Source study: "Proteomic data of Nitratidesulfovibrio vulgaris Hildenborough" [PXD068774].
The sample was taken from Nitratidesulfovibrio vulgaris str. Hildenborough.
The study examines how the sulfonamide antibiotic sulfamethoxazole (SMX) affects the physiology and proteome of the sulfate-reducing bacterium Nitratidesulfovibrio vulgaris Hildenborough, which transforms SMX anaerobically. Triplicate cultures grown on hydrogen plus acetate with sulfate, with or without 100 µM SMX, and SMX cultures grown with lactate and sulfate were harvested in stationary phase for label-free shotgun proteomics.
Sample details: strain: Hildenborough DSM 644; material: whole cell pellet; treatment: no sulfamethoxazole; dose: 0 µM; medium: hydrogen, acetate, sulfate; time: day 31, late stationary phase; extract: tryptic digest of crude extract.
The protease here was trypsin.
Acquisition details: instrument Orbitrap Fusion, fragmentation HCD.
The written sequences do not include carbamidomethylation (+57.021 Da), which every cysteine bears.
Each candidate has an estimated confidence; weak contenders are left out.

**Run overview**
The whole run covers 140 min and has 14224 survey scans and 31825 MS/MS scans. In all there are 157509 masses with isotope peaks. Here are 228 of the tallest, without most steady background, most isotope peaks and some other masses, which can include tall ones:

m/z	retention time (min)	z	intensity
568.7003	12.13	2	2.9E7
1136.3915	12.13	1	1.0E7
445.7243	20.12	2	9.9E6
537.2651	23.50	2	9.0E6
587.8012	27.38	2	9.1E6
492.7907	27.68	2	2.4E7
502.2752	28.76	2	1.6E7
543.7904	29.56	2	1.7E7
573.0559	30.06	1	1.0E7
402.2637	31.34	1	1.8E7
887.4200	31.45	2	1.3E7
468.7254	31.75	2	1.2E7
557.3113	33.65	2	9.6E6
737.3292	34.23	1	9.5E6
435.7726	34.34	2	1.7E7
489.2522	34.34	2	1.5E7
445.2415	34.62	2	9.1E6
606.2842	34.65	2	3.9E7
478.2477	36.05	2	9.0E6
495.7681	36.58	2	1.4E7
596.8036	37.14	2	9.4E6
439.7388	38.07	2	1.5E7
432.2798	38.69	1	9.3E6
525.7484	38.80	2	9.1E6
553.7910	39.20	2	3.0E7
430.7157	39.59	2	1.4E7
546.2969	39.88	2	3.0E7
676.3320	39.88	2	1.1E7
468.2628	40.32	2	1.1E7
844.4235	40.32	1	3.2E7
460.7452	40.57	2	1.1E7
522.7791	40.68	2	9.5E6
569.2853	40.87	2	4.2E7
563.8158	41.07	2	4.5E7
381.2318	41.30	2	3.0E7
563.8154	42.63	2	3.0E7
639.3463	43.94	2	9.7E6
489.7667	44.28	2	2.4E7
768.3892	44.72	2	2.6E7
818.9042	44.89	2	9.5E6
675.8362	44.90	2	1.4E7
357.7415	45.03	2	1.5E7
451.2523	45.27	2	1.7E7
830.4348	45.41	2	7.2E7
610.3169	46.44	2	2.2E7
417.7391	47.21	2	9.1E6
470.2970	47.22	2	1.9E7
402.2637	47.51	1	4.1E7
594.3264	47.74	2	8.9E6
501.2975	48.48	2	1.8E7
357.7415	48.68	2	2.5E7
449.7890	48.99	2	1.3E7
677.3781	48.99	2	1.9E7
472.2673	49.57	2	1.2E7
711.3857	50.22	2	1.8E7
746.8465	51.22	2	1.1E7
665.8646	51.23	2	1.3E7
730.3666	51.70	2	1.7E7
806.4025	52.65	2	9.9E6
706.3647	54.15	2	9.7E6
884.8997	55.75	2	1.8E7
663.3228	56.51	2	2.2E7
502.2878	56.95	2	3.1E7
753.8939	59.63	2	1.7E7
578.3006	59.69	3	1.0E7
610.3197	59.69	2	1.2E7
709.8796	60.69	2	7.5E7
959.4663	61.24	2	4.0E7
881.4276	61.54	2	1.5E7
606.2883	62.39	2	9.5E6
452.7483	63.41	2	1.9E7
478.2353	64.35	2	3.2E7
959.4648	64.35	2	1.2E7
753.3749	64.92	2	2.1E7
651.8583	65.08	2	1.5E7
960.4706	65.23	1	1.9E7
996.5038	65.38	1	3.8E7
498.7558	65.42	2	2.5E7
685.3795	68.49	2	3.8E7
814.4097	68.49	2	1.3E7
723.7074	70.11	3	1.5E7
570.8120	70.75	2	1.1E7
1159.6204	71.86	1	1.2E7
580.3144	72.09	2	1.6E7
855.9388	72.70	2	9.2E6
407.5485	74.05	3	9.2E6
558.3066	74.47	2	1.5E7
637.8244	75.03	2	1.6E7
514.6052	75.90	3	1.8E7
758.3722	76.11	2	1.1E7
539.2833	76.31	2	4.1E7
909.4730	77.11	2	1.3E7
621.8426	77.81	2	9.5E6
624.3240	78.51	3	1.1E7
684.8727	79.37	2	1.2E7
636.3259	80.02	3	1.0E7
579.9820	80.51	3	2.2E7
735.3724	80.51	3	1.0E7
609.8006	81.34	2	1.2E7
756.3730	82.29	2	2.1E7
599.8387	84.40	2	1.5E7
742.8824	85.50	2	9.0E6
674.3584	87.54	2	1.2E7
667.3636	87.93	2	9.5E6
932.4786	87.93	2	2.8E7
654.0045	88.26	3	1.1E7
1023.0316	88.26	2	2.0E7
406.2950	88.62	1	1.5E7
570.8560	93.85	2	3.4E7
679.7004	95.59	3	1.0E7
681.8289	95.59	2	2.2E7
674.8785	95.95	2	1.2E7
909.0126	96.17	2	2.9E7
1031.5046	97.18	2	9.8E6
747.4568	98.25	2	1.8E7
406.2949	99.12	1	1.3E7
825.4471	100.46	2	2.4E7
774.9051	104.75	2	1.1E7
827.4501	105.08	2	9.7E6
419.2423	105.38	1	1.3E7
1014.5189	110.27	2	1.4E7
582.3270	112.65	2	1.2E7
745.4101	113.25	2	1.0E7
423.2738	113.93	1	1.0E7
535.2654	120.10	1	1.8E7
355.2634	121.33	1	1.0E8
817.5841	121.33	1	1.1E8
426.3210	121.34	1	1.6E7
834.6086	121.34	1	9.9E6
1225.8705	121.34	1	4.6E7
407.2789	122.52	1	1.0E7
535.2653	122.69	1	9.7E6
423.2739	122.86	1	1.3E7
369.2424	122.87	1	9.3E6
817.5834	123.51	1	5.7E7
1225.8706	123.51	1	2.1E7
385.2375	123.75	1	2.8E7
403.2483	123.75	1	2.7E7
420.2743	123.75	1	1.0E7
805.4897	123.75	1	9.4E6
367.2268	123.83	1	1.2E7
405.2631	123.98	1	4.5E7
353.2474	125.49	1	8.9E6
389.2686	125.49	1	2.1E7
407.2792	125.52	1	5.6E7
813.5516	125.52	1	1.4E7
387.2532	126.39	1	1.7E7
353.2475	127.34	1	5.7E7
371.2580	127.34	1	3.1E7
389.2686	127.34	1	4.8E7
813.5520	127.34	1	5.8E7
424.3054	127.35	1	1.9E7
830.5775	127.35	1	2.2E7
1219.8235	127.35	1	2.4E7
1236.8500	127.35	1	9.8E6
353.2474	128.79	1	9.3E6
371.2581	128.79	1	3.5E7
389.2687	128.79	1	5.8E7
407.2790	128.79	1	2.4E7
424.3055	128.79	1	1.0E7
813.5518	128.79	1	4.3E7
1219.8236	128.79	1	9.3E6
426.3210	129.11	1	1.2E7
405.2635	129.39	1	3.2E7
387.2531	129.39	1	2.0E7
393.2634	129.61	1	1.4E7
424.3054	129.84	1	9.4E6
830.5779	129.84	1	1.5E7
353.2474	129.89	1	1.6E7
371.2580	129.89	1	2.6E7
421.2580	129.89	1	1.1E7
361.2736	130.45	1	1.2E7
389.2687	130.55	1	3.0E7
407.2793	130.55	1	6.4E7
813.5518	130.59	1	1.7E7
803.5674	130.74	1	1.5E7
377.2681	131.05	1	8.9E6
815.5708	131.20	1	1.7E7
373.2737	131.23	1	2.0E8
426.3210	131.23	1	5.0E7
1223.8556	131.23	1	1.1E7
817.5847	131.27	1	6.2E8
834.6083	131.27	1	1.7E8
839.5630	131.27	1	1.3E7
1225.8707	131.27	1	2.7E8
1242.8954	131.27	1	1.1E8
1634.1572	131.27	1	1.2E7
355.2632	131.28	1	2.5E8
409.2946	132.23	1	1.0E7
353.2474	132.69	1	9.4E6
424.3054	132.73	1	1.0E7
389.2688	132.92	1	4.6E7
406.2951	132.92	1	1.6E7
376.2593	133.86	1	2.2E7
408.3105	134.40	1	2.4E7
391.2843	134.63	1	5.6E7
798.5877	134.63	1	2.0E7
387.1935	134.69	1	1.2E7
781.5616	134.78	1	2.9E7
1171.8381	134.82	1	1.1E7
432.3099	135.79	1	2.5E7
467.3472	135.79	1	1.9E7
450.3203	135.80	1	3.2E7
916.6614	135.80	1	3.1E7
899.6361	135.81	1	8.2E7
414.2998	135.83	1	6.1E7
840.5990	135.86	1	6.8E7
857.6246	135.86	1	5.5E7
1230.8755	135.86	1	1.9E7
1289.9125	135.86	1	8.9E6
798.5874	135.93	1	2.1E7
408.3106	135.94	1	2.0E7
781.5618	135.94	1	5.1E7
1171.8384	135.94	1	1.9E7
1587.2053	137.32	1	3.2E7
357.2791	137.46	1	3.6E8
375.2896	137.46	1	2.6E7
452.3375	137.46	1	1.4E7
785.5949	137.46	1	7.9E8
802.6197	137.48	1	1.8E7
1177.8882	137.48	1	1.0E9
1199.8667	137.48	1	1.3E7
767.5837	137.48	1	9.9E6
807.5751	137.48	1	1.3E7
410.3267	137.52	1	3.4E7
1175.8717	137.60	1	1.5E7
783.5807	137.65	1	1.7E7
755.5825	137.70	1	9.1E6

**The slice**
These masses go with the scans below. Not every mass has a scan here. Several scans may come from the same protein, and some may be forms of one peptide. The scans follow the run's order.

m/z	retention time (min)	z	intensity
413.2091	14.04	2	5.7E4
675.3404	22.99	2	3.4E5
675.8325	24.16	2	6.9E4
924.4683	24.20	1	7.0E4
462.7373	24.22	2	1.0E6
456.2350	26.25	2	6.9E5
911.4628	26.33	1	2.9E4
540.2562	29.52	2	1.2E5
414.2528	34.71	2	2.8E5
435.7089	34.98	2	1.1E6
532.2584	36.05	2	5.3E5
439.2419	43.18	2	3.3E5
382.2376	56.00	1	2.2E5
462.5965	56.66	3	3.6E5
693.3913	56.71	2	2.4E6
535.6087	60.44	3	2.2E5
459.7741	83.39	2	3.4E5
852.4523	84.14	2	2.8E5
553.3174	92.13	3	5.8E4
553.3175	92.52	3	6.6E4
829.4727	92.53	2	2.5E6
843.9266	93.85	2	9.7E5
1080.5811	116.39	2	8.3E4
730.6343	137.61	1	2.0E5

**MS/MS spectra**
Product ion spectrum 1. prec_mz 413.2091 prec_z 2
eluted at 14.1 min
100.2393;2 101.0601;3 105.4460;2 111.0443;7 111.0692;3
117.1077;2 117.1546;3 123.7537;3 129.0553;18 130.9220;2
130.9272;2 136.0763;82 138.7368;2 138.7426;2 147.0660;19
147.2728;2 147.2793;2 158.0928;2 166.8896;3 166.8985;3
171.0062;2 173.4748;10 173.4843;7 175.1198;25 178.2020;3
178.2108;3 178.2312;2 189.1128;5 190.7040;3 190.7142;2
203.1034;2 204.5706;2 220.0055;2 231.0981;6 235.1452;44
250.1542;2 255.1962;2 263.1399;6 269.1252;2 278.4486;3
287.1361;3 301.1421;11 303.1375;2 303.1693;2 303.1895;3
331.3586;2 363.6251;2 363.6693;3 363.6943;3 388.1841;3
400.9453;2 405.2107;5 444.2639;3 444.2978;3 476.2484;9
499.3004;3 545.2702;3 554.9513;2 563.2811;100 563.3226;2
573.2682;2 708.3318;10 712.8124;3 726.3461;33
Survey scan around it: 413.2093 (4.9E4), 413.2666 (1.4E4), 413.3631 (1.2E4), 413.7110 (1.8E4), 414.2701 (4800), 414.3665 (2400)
Peak annotations:
ion	m/z
y1+ +R	175.1198
y3+ +TE	405.2107
y4+ +A	476.2484
y5+ +S	563.2811
y6+ +Y	726.3461
b2+ +VY	263.1399
y1-NH3+	158.0928
y2-NH3+	287.1361
y3-NH3+	388.1841
y5-H2O+	545.2702
y6-H2O+	708.3318
a2+	235.1452
int TE-CO	203.1034
int TE	231.0981
Imm-Y	136.0763
Proposed sequence: VYSATER (confident, 99%)

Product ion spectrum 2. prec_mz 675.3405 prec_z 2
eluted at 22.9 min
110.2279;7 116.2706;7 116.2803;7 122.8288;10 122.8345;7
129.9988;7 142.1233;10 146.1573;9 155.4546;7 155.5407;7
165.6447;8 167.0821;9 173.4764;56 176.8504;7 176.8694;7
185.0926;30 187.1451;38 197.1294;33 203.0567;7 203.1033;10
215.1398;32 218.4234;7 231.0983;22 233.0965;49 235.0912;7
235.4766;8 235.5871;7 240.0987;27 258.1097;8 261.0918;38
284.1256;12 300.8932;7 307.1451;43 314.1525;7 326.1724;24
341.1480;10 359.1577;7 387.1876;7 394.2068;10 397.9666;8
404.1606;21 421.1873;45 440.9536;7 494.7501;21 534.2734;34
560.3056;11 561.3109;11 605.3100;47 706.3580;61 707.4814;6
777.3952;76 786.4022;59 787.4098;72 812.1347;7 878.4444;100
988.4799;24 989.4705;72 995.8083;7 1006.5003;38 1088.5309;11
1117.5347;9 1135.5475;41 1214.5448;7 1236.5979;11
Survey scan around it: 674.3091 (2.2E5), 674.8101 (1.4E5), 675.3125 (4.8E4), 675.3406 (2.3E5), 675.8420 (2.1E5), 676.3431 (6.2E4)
Peak annotations:
ion	m/z
y2+ +CK	307.1451
y3+ +N	421.1873
y4+ +L	534.2734
y5+ +A	605.3100
y6+ +T	706.3580
y7+ +A	777.3952
y8+ +T	878.4444
y9+ +Q	1006.5003
y10+ +E	1135.5475
y11+ +T	1236.5979
b2+ +IT	215.1398
y3-NH3+	404.1606
y9-NH3+	989.4705
y9-H2O++	494.7501
y10-H2O+	1117.5347
b2-H2O+	197.1294
b3-H2O+	326.1724
a2+	187.1451
int TE-CO	203.1033
int TE	231.0983
int EQ-H2O	240.0987
int EQ	258.1097
int TEQ-H2O	341.1480
int TEQ	359.1577
Proposed sequence: ITEQTATALNCK (confident, 99%)

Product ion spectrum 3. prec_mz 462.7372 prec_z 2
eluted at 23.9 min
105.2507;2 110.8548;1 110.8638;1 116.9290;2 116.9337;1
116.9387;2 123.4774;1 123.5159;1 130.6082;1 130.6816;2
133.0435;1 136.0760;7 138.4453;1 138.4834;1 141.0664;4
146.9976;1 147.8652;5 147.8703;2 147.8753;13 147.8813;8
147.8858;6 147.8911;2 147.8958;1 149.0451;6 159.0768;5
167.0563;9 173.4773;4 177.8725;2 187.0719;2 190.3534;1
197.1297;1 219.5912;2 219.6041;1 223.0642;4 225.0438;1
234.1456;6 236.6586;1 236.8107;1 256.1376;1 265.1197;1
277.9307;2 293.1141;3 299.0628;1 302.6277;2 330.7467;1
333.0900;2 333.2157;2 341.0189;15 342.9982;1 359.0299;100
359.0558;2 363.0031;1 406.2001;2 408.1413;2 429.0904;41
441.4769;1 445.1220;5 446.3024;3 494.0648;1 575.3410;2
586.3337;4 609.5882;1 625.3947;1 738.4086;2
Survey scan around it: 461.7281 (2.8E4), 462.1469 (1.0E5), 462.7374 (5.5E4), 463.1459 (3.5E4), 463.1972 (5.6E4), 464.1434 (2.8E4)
Peak annotations:
ion	m/z
y2+ +SK	234.1456
y3+ +V	333.2157
y4+ +I	446.3024
y5+ +E	575.3410
y6+ +Y	738.4086
b2+ +AD	187.0719
a2+	159.0768
Imm-Y	136.0760
Proposed sequence: ADYEIVSK (fairly confident, 90%)

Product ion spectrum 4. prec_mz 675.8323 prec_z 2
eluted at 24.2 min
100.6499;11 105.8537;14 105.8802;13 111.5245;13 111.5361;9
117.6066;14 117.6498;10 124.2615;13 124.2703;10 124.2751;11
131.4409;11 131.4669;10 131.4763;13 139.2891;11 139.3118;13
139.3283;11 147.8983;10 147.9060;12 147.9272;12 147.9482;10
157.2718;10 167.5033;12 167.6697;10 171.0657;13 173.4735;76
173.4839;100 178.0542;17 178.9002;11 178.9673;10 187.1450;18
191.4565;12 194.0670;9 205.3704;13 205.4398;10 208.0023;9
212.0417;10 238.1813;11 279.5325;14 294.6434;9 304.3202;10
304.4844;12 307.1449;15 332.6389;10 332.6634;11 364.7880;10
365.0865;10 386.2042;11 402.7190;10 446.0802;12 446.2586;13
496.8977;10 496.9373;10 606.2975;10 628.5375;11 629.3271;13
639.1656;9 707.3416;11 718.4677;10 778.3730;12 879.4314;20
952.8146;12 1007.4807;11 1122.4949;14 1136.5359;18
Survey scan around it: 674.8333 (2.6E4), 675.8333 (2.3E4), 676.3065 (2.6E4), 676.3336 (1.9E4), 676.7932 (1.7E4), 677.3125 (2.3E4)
Relative to scan 2, this peptide measures about 0.98 Da heavier. Recurring here: that scan's y2+. Shifted by that mass: scan 2's y5+ to 606.2975, y6+ to 707.3416, y7+ to 778.3730, y8+ to 879.4314, y9+ to 1007.4807.
Peak annotations:
ion	m/z
y2+ +CK	307.1449
y5+ +ALN[Deamidated]	606.2975
y6+ +T	707.3416
y7+ +A	778.3730
y8+ +T	879.4314
y9+ +Q	1007.4807
y10+ +E	1136.5359
a2+	187.1450
Proposed sequence: ITEQTATALN[Deamidated]CK (fairly confident, 85%)

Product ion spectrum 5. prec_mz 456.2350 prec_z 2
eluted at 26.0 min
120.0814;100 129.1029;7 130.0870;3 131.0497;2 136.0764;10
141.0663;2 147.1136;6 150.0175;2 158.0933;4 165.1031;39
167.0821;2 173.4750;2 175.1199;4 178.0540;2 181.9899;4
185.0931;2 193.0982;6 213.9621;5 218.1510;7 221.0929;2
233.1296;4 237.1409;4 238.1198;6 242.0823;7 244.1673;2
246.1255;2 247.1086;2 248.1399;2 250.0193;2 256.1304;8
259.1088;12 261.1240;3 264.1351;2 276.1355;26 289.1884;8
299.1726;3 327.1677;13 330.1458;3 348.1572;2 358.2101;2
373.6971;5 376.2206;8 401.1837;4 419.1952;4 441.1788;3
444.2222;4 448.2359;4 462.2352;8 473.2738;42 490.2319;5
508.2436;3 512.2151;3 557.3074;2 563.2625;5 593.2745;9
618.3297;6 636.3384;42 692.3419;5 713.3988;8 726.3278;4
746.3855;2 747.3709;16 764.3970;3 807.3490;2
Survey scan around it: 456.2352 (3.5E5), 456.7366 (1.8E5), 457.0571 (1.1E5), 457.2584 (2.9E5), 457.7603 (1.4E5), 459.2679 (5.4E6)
Peak annotations:
ion	m/z
y1+ +K	147.1136
y2+ +A	218.1510
y3+ +A	289.1884
y4+ +S	376.2206
y5+ +P	473.2738
y5++	237.1409
y6+ +Y	636.3384
y7+ +Q	764.3970
b2+ +FQ	276.1355
y1-H2O+	129.1029
y1-NH3+	130.0870
y4-H2O+	358.2101
y6-H2O+	618.3297
y7-H2O+	746.3855
y7-NH3+	747.3709
y7-H2O++	373.6971
b2-NH3+	259.1088
a2+	248.1399
int PS-H2O	167.0821
int PS	185.0931
int YP-CO	233.1296
int PSA-H2O	238.1198
int PSA	256.1304
int YP	261.1240
int PSAA	327.1677
int YPS-H2O	330.1458
int YPS	348.1572
int YPSA	419.1952
Imm-F	120.0814
Imm-Y	136.0764
Proposed sequence: FQYPSAAK (confident, 99%)

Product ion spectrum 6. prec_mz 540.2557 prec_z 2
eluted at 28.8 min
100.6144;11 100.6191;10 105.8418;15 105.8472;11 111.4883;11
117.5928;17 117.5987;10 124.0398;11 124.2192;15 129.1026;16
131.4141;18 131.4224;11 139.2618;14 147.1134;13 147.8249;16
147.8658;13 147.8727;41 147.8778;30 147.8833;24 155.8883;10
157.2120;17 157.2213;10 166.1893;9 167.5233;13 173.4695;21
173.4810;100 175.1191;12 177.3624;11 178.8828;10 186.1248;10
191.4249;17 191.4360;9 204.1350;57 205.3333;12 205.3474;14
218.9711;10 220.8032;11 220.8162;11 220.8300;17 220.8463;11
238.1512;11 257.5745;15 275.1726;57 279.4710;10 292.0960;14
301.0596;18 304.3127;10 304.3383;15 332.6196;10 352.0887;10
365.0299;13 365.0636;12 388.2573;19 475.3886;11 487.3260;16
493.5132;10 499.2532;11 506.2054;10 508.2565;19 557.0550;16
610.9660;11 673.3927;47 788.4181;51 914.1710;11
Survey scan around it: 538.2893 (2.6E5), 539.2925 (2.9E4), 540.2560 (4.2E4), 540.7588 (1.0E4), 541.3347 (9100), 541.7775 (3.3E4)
Peak annotations:
ion	m/z
y1+ +K	147.1134
y2+ +G	204.1350
y3+ +A	275.1726
y4+ +L	388.2573
y5+ +V	487.3260
y7+ +GE	673.3927
y8+ +D	788.4181
b3+ +SGM[Oxidation]	292.0960
y1-H2O+	129.1026
y2-H2O+	186.1248
precursor-CH4SO++	508.2565
Proposed sequence: SGM[Oxidation]DGEVLAGK (confident, 99%)

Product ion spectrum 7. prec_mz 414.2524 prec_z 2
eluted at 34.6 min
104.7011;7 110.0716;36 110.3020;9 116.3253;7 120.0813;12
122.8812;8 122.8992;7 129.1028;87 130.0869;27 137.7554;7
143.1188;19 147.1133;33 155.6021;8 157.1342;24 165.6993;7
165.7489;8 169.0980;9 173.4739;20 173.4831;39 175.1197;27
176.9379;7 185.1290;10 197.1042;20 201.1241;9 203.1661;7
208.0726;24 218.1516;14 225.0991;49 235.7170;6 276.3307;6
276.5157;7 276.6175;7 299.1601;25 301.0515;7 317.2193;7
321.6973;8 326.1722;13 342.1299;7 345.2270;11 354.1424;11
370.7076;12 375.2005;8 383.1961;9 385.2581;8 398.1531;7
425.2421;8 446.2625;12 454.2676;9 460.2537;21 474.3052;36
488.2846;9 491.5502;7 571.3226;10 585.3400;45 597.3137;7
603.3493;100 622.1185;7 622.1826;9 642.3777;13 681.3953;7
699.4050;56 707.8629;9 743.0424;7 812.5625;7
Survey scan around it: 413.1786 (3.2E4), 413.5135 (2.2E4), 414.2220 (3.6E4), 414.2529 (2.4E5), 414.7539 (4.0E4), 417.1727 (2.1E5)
Peak annotations:
ion	m/z
y1+ +K	147.1133
y2+ +A	218.1516
y3+ +V	317.2193
y4+ +E	446.2625
y6+ +PV	642.3777
y6++	321.6973
y7+ +G	699.4050
b7+	681.3953
y1-H2O+	129.1028
y1-NH3+	130.0869
y2-NH3+	201.1241
b2-NH3+	169.0980
Proposed sequence: KGPVEVAK (confident, 99%)

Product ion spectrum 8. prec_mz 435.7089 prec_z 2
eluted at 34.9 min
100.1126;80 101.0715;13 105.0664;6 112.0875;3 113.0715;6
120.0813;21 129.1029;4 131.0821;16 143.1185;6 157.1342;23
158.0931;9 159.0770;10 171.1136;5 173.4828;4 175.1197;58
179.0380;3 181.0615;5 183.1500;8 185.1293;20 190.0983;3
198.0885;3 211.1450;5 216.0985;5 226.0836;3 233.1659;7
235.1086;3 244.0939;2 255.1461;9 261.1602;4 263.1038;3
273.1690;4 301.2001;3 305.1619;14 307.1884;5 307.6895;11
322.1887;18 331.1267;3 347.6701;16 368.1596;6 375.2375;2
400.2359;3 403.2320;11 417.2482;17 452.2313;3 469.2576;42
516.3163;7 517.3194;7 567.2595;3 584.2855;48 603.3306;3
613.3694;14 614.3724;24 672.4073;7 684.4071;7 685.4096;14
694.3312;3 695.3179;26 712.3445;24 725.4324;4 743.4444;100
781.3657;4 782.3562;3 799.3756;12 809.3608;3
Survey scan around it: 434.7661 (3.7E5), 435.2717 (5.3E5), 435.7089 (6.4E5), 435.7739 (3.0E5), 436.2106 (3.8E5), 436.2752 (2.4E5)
Peak annotations:
ion	m/z
y1+ +R	175.1197
y2+ +F	322.1887
y3+ +F	469.2576
y4+ +D	584.2855
y5+ +Q	712.3445
y6+ +S	799.3756
b2+ +AS	159.0770
y1-NH3+	158.0931
y2-NH3+	305.1619
y3-NH3+	452.2313
y4-NH3+	567.2595
y5-H2O+	694.3312
y5-NH3+	695.3179
y5-H2O++	347.6701
y6-H2O+	781.3657
y6-NH3+	782.3562
a2+	131.0821
int SQ-H2O	198.0885
int SQ	216.0985
int DF-CO	235.1086
int QD	244.0939
int DF	263.1038
int SQD	331.1267
Imm-Q	101.0715
Imm-R-NH3	112.0875
Imm-F	120.0813
Proposed sequence: ASQDFFR (confident, 99%)

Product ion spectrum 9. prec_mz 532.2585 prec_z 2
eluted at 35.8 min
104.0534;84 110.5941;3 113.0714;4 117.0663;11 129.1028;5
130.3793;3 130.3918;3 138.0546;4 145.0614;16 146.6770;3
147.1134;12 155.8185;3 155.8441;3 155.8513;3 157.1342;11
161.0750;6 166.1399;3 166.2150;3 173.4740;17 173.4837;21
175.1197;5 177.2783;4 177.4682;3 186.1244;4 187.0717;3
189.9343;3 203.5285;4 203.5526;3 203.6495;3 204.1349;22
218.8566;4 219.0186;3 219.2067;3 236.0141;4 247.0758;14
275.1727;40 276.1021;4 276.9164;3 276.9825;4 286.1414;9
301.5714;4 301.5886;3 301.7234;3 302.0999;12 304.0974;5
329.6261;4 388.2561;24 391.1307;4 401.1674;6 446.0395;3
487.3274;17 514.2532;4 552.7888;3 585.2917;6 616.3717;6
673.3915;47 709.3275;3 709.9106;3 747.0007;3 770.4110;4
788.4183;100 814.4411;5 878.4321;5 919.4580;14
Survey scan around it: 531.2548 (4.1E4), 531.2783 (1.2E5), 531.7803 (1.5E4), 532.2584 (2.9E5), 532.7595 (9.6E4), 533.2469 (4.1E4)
Against scan 6, the neutral mass is about 15.99 Da lighter. Shared peaks include that scan's y1+, y2+, y3+, y4+, y5+, y7+ and y8+. Shifted by that mass: scan 6's b3+ to 276.1021.
Peak annotations:
ion	m/z
y1+ +K	147.1134
y2+ +G	204.1349
y3+ +A	275.1727
y4+ +L	388.2561
y5+ +V	487.3274
y6+ +E	616.3717
y7+ +G	673.3915
y8+ +D	788.4183
y9+ +M	919.4580
b2+ +SG	145.0614
b3+ +M	276.1021
b4+ +D	391.1307
y1-H2O+	129.1028
y2-H2O+	186.1244
y8-H2O+	770.4110
a2+	117.0663
int GE	187.0717
int MD	247.0758
int GEV	286.1414
int DGE	302.0999
int GMD	304.0974
int DGEV	401.1674
Imm-M	104.0534
Proposed sequence: SGMDGEVLAGK (confident, 99%)

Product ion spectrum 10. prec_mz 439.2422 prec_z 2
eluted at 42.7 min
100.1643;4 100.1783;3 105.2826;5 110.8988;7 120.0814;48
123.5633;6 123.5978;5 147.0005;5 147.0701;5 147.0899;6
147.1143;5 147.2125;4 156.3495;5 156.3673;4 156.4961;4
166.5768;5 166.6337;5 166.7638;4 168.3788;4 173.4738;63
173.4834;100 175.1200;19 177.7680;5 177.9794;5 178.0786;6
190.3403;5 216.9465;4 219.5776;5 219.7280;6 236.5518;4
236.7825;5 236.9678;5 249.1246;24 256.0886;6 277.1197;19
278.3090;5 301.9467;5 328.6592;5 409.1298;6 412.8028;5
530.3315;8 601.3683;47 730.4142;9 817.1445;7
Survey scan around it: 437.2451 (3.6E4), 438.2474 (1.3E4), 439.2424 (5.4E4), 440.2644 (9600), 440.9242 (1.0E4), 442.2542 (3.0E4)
Peak annotations:
ion	m/z
y1+ +R	175.1200
y4+ +LIE	530.3315
y5+ +A	601.3683
y6+ +E	730.4142
b2+ +FE	277.1197
a2+	249.1246
Imm-F	120.0814
Proposed sequence: FEALIER (fairly confident, 95%)

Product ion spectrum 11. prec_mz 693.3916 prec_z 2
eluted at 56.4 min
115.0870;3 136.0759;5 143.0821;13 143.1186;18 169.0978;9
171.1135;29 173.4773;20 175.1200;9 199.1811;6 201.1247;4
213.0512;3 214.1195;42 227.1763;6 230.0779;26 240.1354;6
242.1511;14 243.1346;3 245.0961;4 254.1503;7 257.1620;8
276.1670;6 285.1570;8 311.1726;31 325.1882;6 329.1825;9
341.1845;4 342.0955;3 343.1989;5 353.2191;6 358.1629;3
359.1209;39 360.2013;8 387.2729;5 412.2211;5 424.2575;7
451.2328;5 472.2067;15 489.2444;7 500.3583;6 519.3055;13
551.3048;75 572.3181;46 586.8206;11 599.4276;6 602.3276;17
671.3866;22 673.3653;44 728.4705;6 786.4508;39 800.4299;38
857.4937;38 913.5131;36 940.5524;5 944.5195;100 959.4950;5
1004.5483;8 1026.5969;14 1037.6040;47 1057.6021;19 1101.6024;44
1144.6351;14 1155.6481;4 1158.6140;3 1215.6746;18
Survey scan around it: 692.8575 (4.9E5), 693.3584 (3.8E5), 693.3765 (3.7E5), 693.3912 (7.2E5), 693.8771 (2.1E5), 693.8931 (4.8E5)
Peak annotations:
ion	m/z
y1+ +R	175.1200
y3+ +NA	360.2013
y4+ +E	489.2444
y5+ +I	602.3276
y6+ +A	673.3653
y7+ +I	786.4508
y8+ +A	857.4937
y9+ +S	944.5195
y10+ +I	1057.6021
y11+ +S	1144.6351
y12+ +A	1215.6746
b2+ +AV	171.1135
b3+ +A	242.1511
b4+ +S	329.1825
b11+	1026.5969
b4-H2O+	311.1726
b5-H2O+	424.2575
a2+	143.1186
int SI	201.1247
int IE	243.1346
int SAIA	343.1989
Proposed sequence: AVASISAIAIENAR (confident, 99%)
Further peaks fit a co-eluting peptide: AAAAPM[Oxidation]EEVIVLR [z=2] - b2+ 143.0821, b3+ 214.1195, b4+ 285.1570, y3+ 387.2729, y4+ 500.3583, y5+ 599.4276, y6+ 728.4705, y8+ 1004.5483, y9+ 1101.6024

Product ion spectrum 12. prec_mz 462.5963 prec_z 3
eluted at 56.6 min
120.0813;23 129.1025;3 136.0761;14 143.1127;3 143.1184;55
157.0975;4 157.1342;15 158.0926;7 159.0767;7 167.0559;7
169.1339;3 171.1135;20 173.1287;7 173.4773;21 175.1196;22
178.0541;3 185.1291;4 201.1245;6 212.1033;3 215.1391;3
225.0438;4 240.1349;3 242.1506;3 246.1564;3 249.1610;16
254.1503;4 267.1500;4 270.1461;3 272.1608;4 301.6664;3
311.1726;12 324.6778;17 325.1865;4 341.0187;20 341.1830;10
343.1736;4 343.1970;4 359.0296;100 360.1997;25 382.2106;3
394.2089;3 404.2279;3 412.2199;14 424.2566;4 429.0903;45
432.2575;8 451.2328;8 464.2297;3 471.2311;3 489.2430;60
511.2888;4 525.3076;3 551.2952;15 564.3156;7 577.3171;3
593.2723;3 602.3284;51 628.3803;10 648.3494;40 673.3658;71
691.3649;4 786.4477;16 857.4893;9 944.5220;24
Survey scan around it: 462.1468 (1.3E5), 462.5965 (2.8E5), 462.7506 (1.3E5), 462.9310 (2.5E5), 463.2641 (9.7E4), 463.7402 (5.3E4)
Same neutral mass as scan 11, in a different charge state and at about the same time. Shared peaks include that scan's y1+, y3+, y4+, y5+, y6+, y7+, y8+ and y9+.
Peak annotations:
ion	m/z
y1+ +R	175.1196
y2+ +A	246.1564
y3+ +N	360.1997
y4+ +E	489.2430
y5+ +I	602.3284
y5++	301.6664
y6+ +A	673.3658
y7+ +I	786.4477
y8+ +A	857.4893
y9+ +S	944.5220
b2+ +AV	171.1135
b3+ +A	242.1506
y1-NH3+	158.0926
y3-NH3+	343.1736
y4-H2O+	471.2311
b4-H2O+	311.1726
b5-H2O+	424.2566
b6-H2O+	511.2888
a2+	143.1184
int AI-CO	157.1342
int AS	159.0767
int SI-CO	173.1287
int AI	185.1291
int SI	201.1245
int ASI-H2O	254.1503
int ASI	272.1608
int SAIA	343.1970
Proposed sequence: AVASISAIAIENAR (confident, 99%)

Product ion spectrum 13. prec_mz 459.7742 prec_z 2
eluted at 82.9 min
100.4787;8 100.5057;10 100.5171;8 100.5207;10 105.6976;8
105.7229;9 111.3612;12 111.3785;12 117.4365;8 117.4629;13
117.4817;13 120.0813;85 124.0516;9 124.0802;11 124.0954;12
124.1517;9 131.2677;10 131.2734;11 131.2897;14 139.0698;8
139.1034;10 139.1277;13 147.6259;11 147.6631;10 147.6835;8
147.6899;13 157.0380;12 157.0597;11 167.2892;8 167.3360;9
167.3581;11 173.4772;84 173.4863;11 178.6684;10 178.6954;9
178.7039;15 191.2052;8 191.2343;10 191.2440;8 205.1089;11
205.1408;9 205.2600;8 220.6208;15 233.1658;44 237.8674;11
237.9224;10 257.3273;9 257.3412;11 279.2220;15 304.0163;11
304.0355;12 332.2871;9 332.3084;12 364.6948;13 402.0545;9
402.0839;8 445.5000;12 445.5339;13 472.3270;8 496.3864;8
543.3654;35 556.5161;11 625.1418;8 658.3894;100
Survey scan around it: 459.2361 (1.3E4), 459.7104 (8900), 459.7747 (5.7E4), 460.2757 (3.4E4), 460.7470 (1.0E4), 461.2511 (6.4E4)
Peak annotations:
ion	m/z
y4+	472.3270
y5+ +A	543.3654
y6+ +D	658.3894
a2+	233.1658
Imm-F	120.0813
Proposed sequence: FLDAILAR (fairly confident, 90%)

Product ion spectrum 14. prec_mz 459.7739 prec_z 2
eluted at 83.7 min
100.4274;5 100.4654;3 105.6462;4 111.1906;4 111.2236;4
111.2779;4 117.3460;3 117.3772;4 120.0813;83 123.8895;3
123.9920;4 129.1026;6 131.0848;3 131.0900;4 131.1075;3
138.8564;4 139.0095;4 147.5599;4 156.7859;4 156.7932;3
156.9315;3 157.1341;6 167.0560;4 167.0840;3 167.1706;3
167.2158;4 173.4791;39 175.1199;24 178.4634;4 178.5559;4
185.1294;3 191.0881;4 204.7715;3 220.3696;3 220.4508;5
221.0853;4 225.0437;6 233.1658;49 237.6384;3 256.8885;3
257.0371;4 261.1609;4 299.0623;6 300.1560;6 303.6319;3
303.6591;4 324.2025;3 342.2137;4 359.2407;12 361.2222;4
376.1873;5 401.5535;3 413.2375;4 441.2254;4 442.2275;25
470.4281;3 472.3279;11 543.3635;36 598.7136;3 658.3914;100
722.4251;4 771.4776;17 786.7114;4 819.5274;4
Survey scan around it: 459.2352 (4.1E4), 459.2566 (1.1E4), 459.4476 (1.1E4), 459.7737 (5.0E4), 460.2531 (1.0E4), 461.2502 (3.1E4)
Same precursor as scan 13. The peaks in common include that scan's y4+, y5+ and y6+.
Peak annotations:
ion	m/z
y1+ +R	175.1199
y3+ +LA	359.2407
y4+ +I	472.3279
y5+ +A	543.3635
y6+ +D	658.3914
y7+ +L	771.4776
b2+ +FL	261.1609
b3+ +D	376.1873
y3-NH3+	342.2137
a2+	233.1658
int AI-CO	157.1341
int AI	185.1294
int LDA	300.1560
Imm-F	120.0813
Proposed sequence: FLDAILAR (confident, 99%)

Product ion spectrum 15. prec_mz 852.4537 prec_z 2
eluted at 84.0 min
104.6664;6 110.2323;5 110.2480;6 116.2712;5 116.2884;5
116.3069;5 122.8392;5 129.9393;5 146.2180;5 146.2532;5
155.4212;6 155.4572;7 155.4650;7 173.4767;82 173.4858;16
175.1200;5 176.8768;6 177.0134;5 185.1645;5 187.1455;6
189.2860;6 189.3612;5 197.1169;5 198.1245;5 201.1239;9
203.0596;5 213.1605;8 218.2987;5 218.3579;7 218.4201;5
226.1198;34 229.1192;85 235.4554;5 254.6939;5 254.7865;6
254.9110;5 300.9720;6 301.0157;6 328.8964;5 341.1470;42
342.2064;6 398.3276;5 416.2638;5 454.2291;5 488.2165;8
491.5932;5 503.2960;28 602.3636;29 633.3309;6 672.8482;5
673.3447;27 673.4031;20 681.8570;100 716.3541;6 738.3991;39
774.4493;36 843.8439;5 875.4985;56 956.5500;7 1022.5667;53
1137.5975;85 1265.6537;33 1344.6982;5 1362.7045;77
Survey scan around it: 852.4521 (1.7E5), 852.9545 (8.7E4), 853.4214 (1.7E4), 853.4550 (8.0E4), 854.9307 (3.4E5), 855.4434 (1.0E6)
Peak annotations:
ion	m/z
y1+ +R	175.1200
y4+ +GLA	416.2638
y5+ +S	503.2960
y6+ +V	602.3636
y7+ +A	673.4031
y8+ +T	774.4493
y9+ +T	875.4985
y10+ +F	1022.5667
y11+ +D	1137.5975
y12+ +Q	1265.6537
y12++	633.3309
y13+ +P	1362.7045
y13++	681.8570
y14++ +L	738.3991
b2+ +VE	229.1192
b3+ +L	342.2064
y13-H2O+	1344.6982
y13-H2O++	672.8482
y13-NH3++	673.3447
a2+	201.1239
int PQ-CO	198.1245
int PQ	226.1198
int PQD	341.1470
int LPQD	454.2291
int PQDF	488.2165
Proposed sequence: VELPQDFTTAVSGLAR (confident, 99%)

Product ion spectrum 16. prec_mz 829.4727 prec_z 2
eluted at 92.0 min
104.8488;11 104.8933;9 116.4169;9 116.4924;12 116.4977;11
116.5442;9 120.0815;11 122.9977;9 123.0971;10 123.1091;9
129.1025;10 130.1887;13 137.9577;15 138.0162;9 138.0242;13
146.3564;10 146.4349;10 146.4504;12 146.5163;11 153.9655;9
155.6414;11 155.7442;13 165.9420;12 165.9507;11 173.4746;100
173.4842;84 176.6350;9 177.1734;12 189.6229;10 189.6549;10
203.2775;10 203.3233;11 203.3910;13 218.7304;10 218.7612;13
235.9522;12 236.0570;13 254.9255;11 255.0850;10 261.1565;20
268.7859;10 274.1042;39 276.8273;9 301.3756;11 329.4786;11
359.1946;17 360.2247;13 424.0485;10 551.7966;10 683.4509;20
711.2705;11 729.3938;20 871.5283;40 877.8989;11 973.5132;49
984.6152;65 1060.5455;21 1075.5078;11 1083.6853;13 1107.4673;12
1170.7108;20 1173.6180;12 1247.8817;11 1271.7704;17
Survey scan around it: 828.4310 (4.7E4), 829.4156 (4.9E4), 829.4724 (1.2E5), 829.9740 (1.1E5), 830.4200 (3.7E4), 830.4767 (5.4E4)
Peak annotations:
ion	m/z
y3+ +GGK	261.1565
y4+ +V	360.2247
y7+ +PLI	683.4509
y9+ +ST	871.5283
y10+ +L	984.6152
y11+ +V	1083.6853
y12+ +S	1170.7108
y13+ +T	1271.7704
b3+ +SEG	274.1042
y1-H2O+	129.1025
int GLTS	359.1946
Proposed sequence: SEGLTSVLSTPLIVGGK (confident, 99%)

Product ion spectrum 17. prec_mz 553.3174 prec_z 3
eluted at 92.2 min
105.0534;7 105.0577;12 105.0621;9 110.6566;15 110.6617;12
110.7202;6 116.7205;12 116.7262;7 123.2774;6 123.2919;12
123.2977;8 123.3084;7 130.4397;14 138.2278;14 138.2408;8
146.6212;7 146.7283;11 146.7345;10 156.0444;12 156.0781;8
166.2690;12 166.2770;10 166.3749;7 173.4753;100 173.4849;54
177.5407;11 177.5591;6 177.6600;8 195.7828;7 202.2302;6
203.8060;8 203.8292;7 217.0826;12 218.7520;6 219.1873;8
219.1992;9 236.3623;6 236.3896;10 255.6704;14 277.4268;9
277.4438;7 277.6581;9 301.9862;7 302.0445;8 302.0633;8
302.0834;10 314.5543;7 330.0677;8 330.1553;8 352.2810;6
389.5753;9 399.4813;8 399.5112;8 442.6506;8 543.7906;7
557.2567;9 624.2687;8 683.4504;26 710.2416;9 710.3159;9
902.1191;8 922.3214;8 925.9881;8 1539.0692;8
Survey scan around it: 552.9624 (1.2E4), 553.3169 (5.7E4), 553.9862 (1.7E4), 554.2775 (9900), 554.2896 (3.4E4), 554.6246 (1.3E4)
Peak annotations:
ion	m/z
y7+	683.4504
b2+ +SE	217.0826
b6-H2O+	557.2567
Proposed sequence: SEGLTSVLSTPLIVGGK (tentative, 60%)

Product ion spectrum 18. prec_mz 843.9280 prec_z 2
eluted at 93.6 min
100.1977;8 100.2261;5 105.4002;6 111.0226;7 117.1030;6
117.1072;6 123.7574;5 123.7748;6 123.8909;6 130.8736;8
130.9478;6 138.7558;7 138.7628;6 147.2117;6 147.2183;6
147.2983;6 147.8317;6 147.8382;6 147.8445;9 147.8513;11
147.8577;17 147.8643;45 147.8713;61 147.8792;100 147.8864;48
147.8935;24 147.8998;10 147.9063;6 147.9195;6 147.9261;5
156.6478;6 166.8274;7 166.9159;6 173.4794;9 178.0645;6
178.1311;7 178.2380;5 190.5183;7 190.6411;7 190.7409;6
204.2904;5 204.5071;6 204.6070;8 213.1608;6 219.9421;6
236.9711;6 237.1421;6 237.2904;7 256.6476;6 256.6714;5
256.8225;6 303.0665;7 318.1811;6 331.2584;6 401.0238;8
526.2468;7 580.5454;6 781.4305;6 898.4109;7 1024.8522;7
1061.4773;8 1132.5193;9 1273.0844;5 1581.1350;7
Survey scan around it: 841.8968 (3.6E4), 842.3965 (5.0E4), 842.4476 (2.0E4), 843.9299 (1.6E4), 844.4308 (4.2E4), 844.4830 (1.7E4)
Peak annotations:
ion	m/z
y4+	526.2468
y8+	898.4109
y9+ +Y	1061.4773
y10+ +A	1132.5193
b2+ +VL	213.1608
Proposed sequence: VLLASAAYGLSDGYMR (fairly confident, 90%)

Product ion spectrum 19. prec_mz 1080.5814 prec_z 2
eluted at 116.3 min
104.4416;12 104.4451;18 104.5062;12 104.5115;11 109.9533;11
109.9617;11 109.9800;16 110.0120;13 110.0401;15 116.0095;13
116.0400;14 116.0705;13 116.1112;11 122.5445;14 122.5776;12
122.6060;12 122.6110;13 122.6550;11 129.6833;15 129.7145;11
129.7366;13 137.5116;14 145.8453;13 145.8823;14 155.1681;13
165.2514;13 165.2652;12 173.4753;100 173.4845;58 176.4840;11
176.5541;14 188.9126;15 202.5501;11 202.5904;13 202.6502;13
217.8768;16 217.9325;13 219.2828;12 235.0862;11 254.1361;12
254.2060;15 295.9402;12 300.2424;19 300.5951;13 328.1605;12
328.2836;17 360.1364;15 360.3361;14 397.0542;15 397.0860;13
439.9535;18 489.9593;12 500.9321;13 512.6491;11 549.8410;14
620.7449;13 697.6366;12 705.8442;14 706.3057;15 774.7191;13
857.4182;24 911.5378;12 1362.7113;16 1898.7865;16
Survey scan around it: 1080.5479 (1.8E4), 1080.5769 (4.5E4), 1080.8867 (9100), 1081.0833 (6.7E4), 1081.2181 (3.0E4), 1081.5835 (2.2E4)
Peak annotations:
ion	m/z
y13+	1362.7113
b9+	911.5378
Proposed sequence: ALWGVATVINSSLDTGTVLDK (tentative, 60%)

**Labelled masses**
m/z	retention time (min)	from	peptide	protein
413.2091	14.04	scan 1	VYSATER	GAF domain protein (Q72EL2)
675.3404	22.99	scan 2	ITEQTATALNCK	GAF domain protein (Q72EL2)
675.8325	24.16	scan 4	ITEQTATALN[Deamidated]CK	GAF domain protein (Q72EL2)
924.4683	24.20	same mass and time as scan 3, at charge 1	ADYEIVSK	GAF domain protein (Q72EL2)
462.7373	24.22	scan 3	ADYEIVSK	GAF domain protein (Q72EL2)
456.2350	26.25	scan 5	FQYPSAAK	GAF domain protein (Q72EL2)
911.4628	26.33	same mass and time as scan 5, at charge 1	FQYPSAAK	GAF domain protein (Q72EL2)
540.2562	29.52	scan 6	SGM[Oxidation]DGEVLAGK	GAF domain protein (Q72EL2)
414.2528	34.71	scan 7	KGPVEVAK	GAF domain protein (Q72EL2)
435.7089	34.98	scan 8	ASQDFFR	GAF domain protein (Q72EL2)
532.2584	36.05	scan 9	SGMDGEVLAGK	GAF domain protein (Q72EL2)
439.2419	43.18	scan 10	FEALIER	HTH merR-type domain-containing protein (Q72G48)
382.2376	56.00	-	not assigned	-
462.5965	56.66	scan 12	AVASISAIAIENAR	GAF domain protein (Q72EL2)
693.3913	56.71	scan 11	AVASISAIAIENAR	GAF domain protein (Q72EL2)
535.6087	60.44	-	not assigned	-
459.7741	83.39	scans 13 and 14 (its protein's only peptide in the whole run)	FLDAILAR	rsmH (rests on one peptide)
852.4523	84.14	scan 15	VELPQDFTTAVSGLAR	HTH merR-type domain-containing protein (Q72G48)
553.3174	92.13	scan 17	SEGLTSVLSTPLIVGGK (uncertain)	GAF domain protein (Q72EL2), if the peptide is right
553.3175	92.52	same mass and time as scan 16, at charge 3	SEGLTSVLSTPLIVGGK	GAF domain protein (Q72EL2)
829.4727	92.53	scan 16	SEGLTSVLSTPLIVGGK	GAF domain protein (Q72EL2)
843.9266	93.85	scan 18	VLLASAAYGLSDGYMR	GAF domain protein (Q72EL2)
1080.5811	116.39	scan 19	ALWGVATVINSSLDTGTVLDK (uncertain)	GAF domain protein (Q72EL2), if the peptide is right
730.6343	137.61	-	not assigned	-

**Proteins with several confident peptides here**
- Scans 1, 2, 3, 4, 5, 6, 7, 8, 9, 11, 12, 16 and 18: 10 peptides of GAF domain protein (DVU_0566, Q72EL2). These scans cover residues 2-8, 30-41, 54-88, 101-125, 132-138, 150-163 and 170-177 of its 185 residues. Scans 17 and 19 may belong here too.
- Scans 10 and 15: 2 peptides of HTH merR-type domain-containing protein (DVU_0012, Q72G48). These scans cover residues 109-124 and 185-191 of its 400 residues.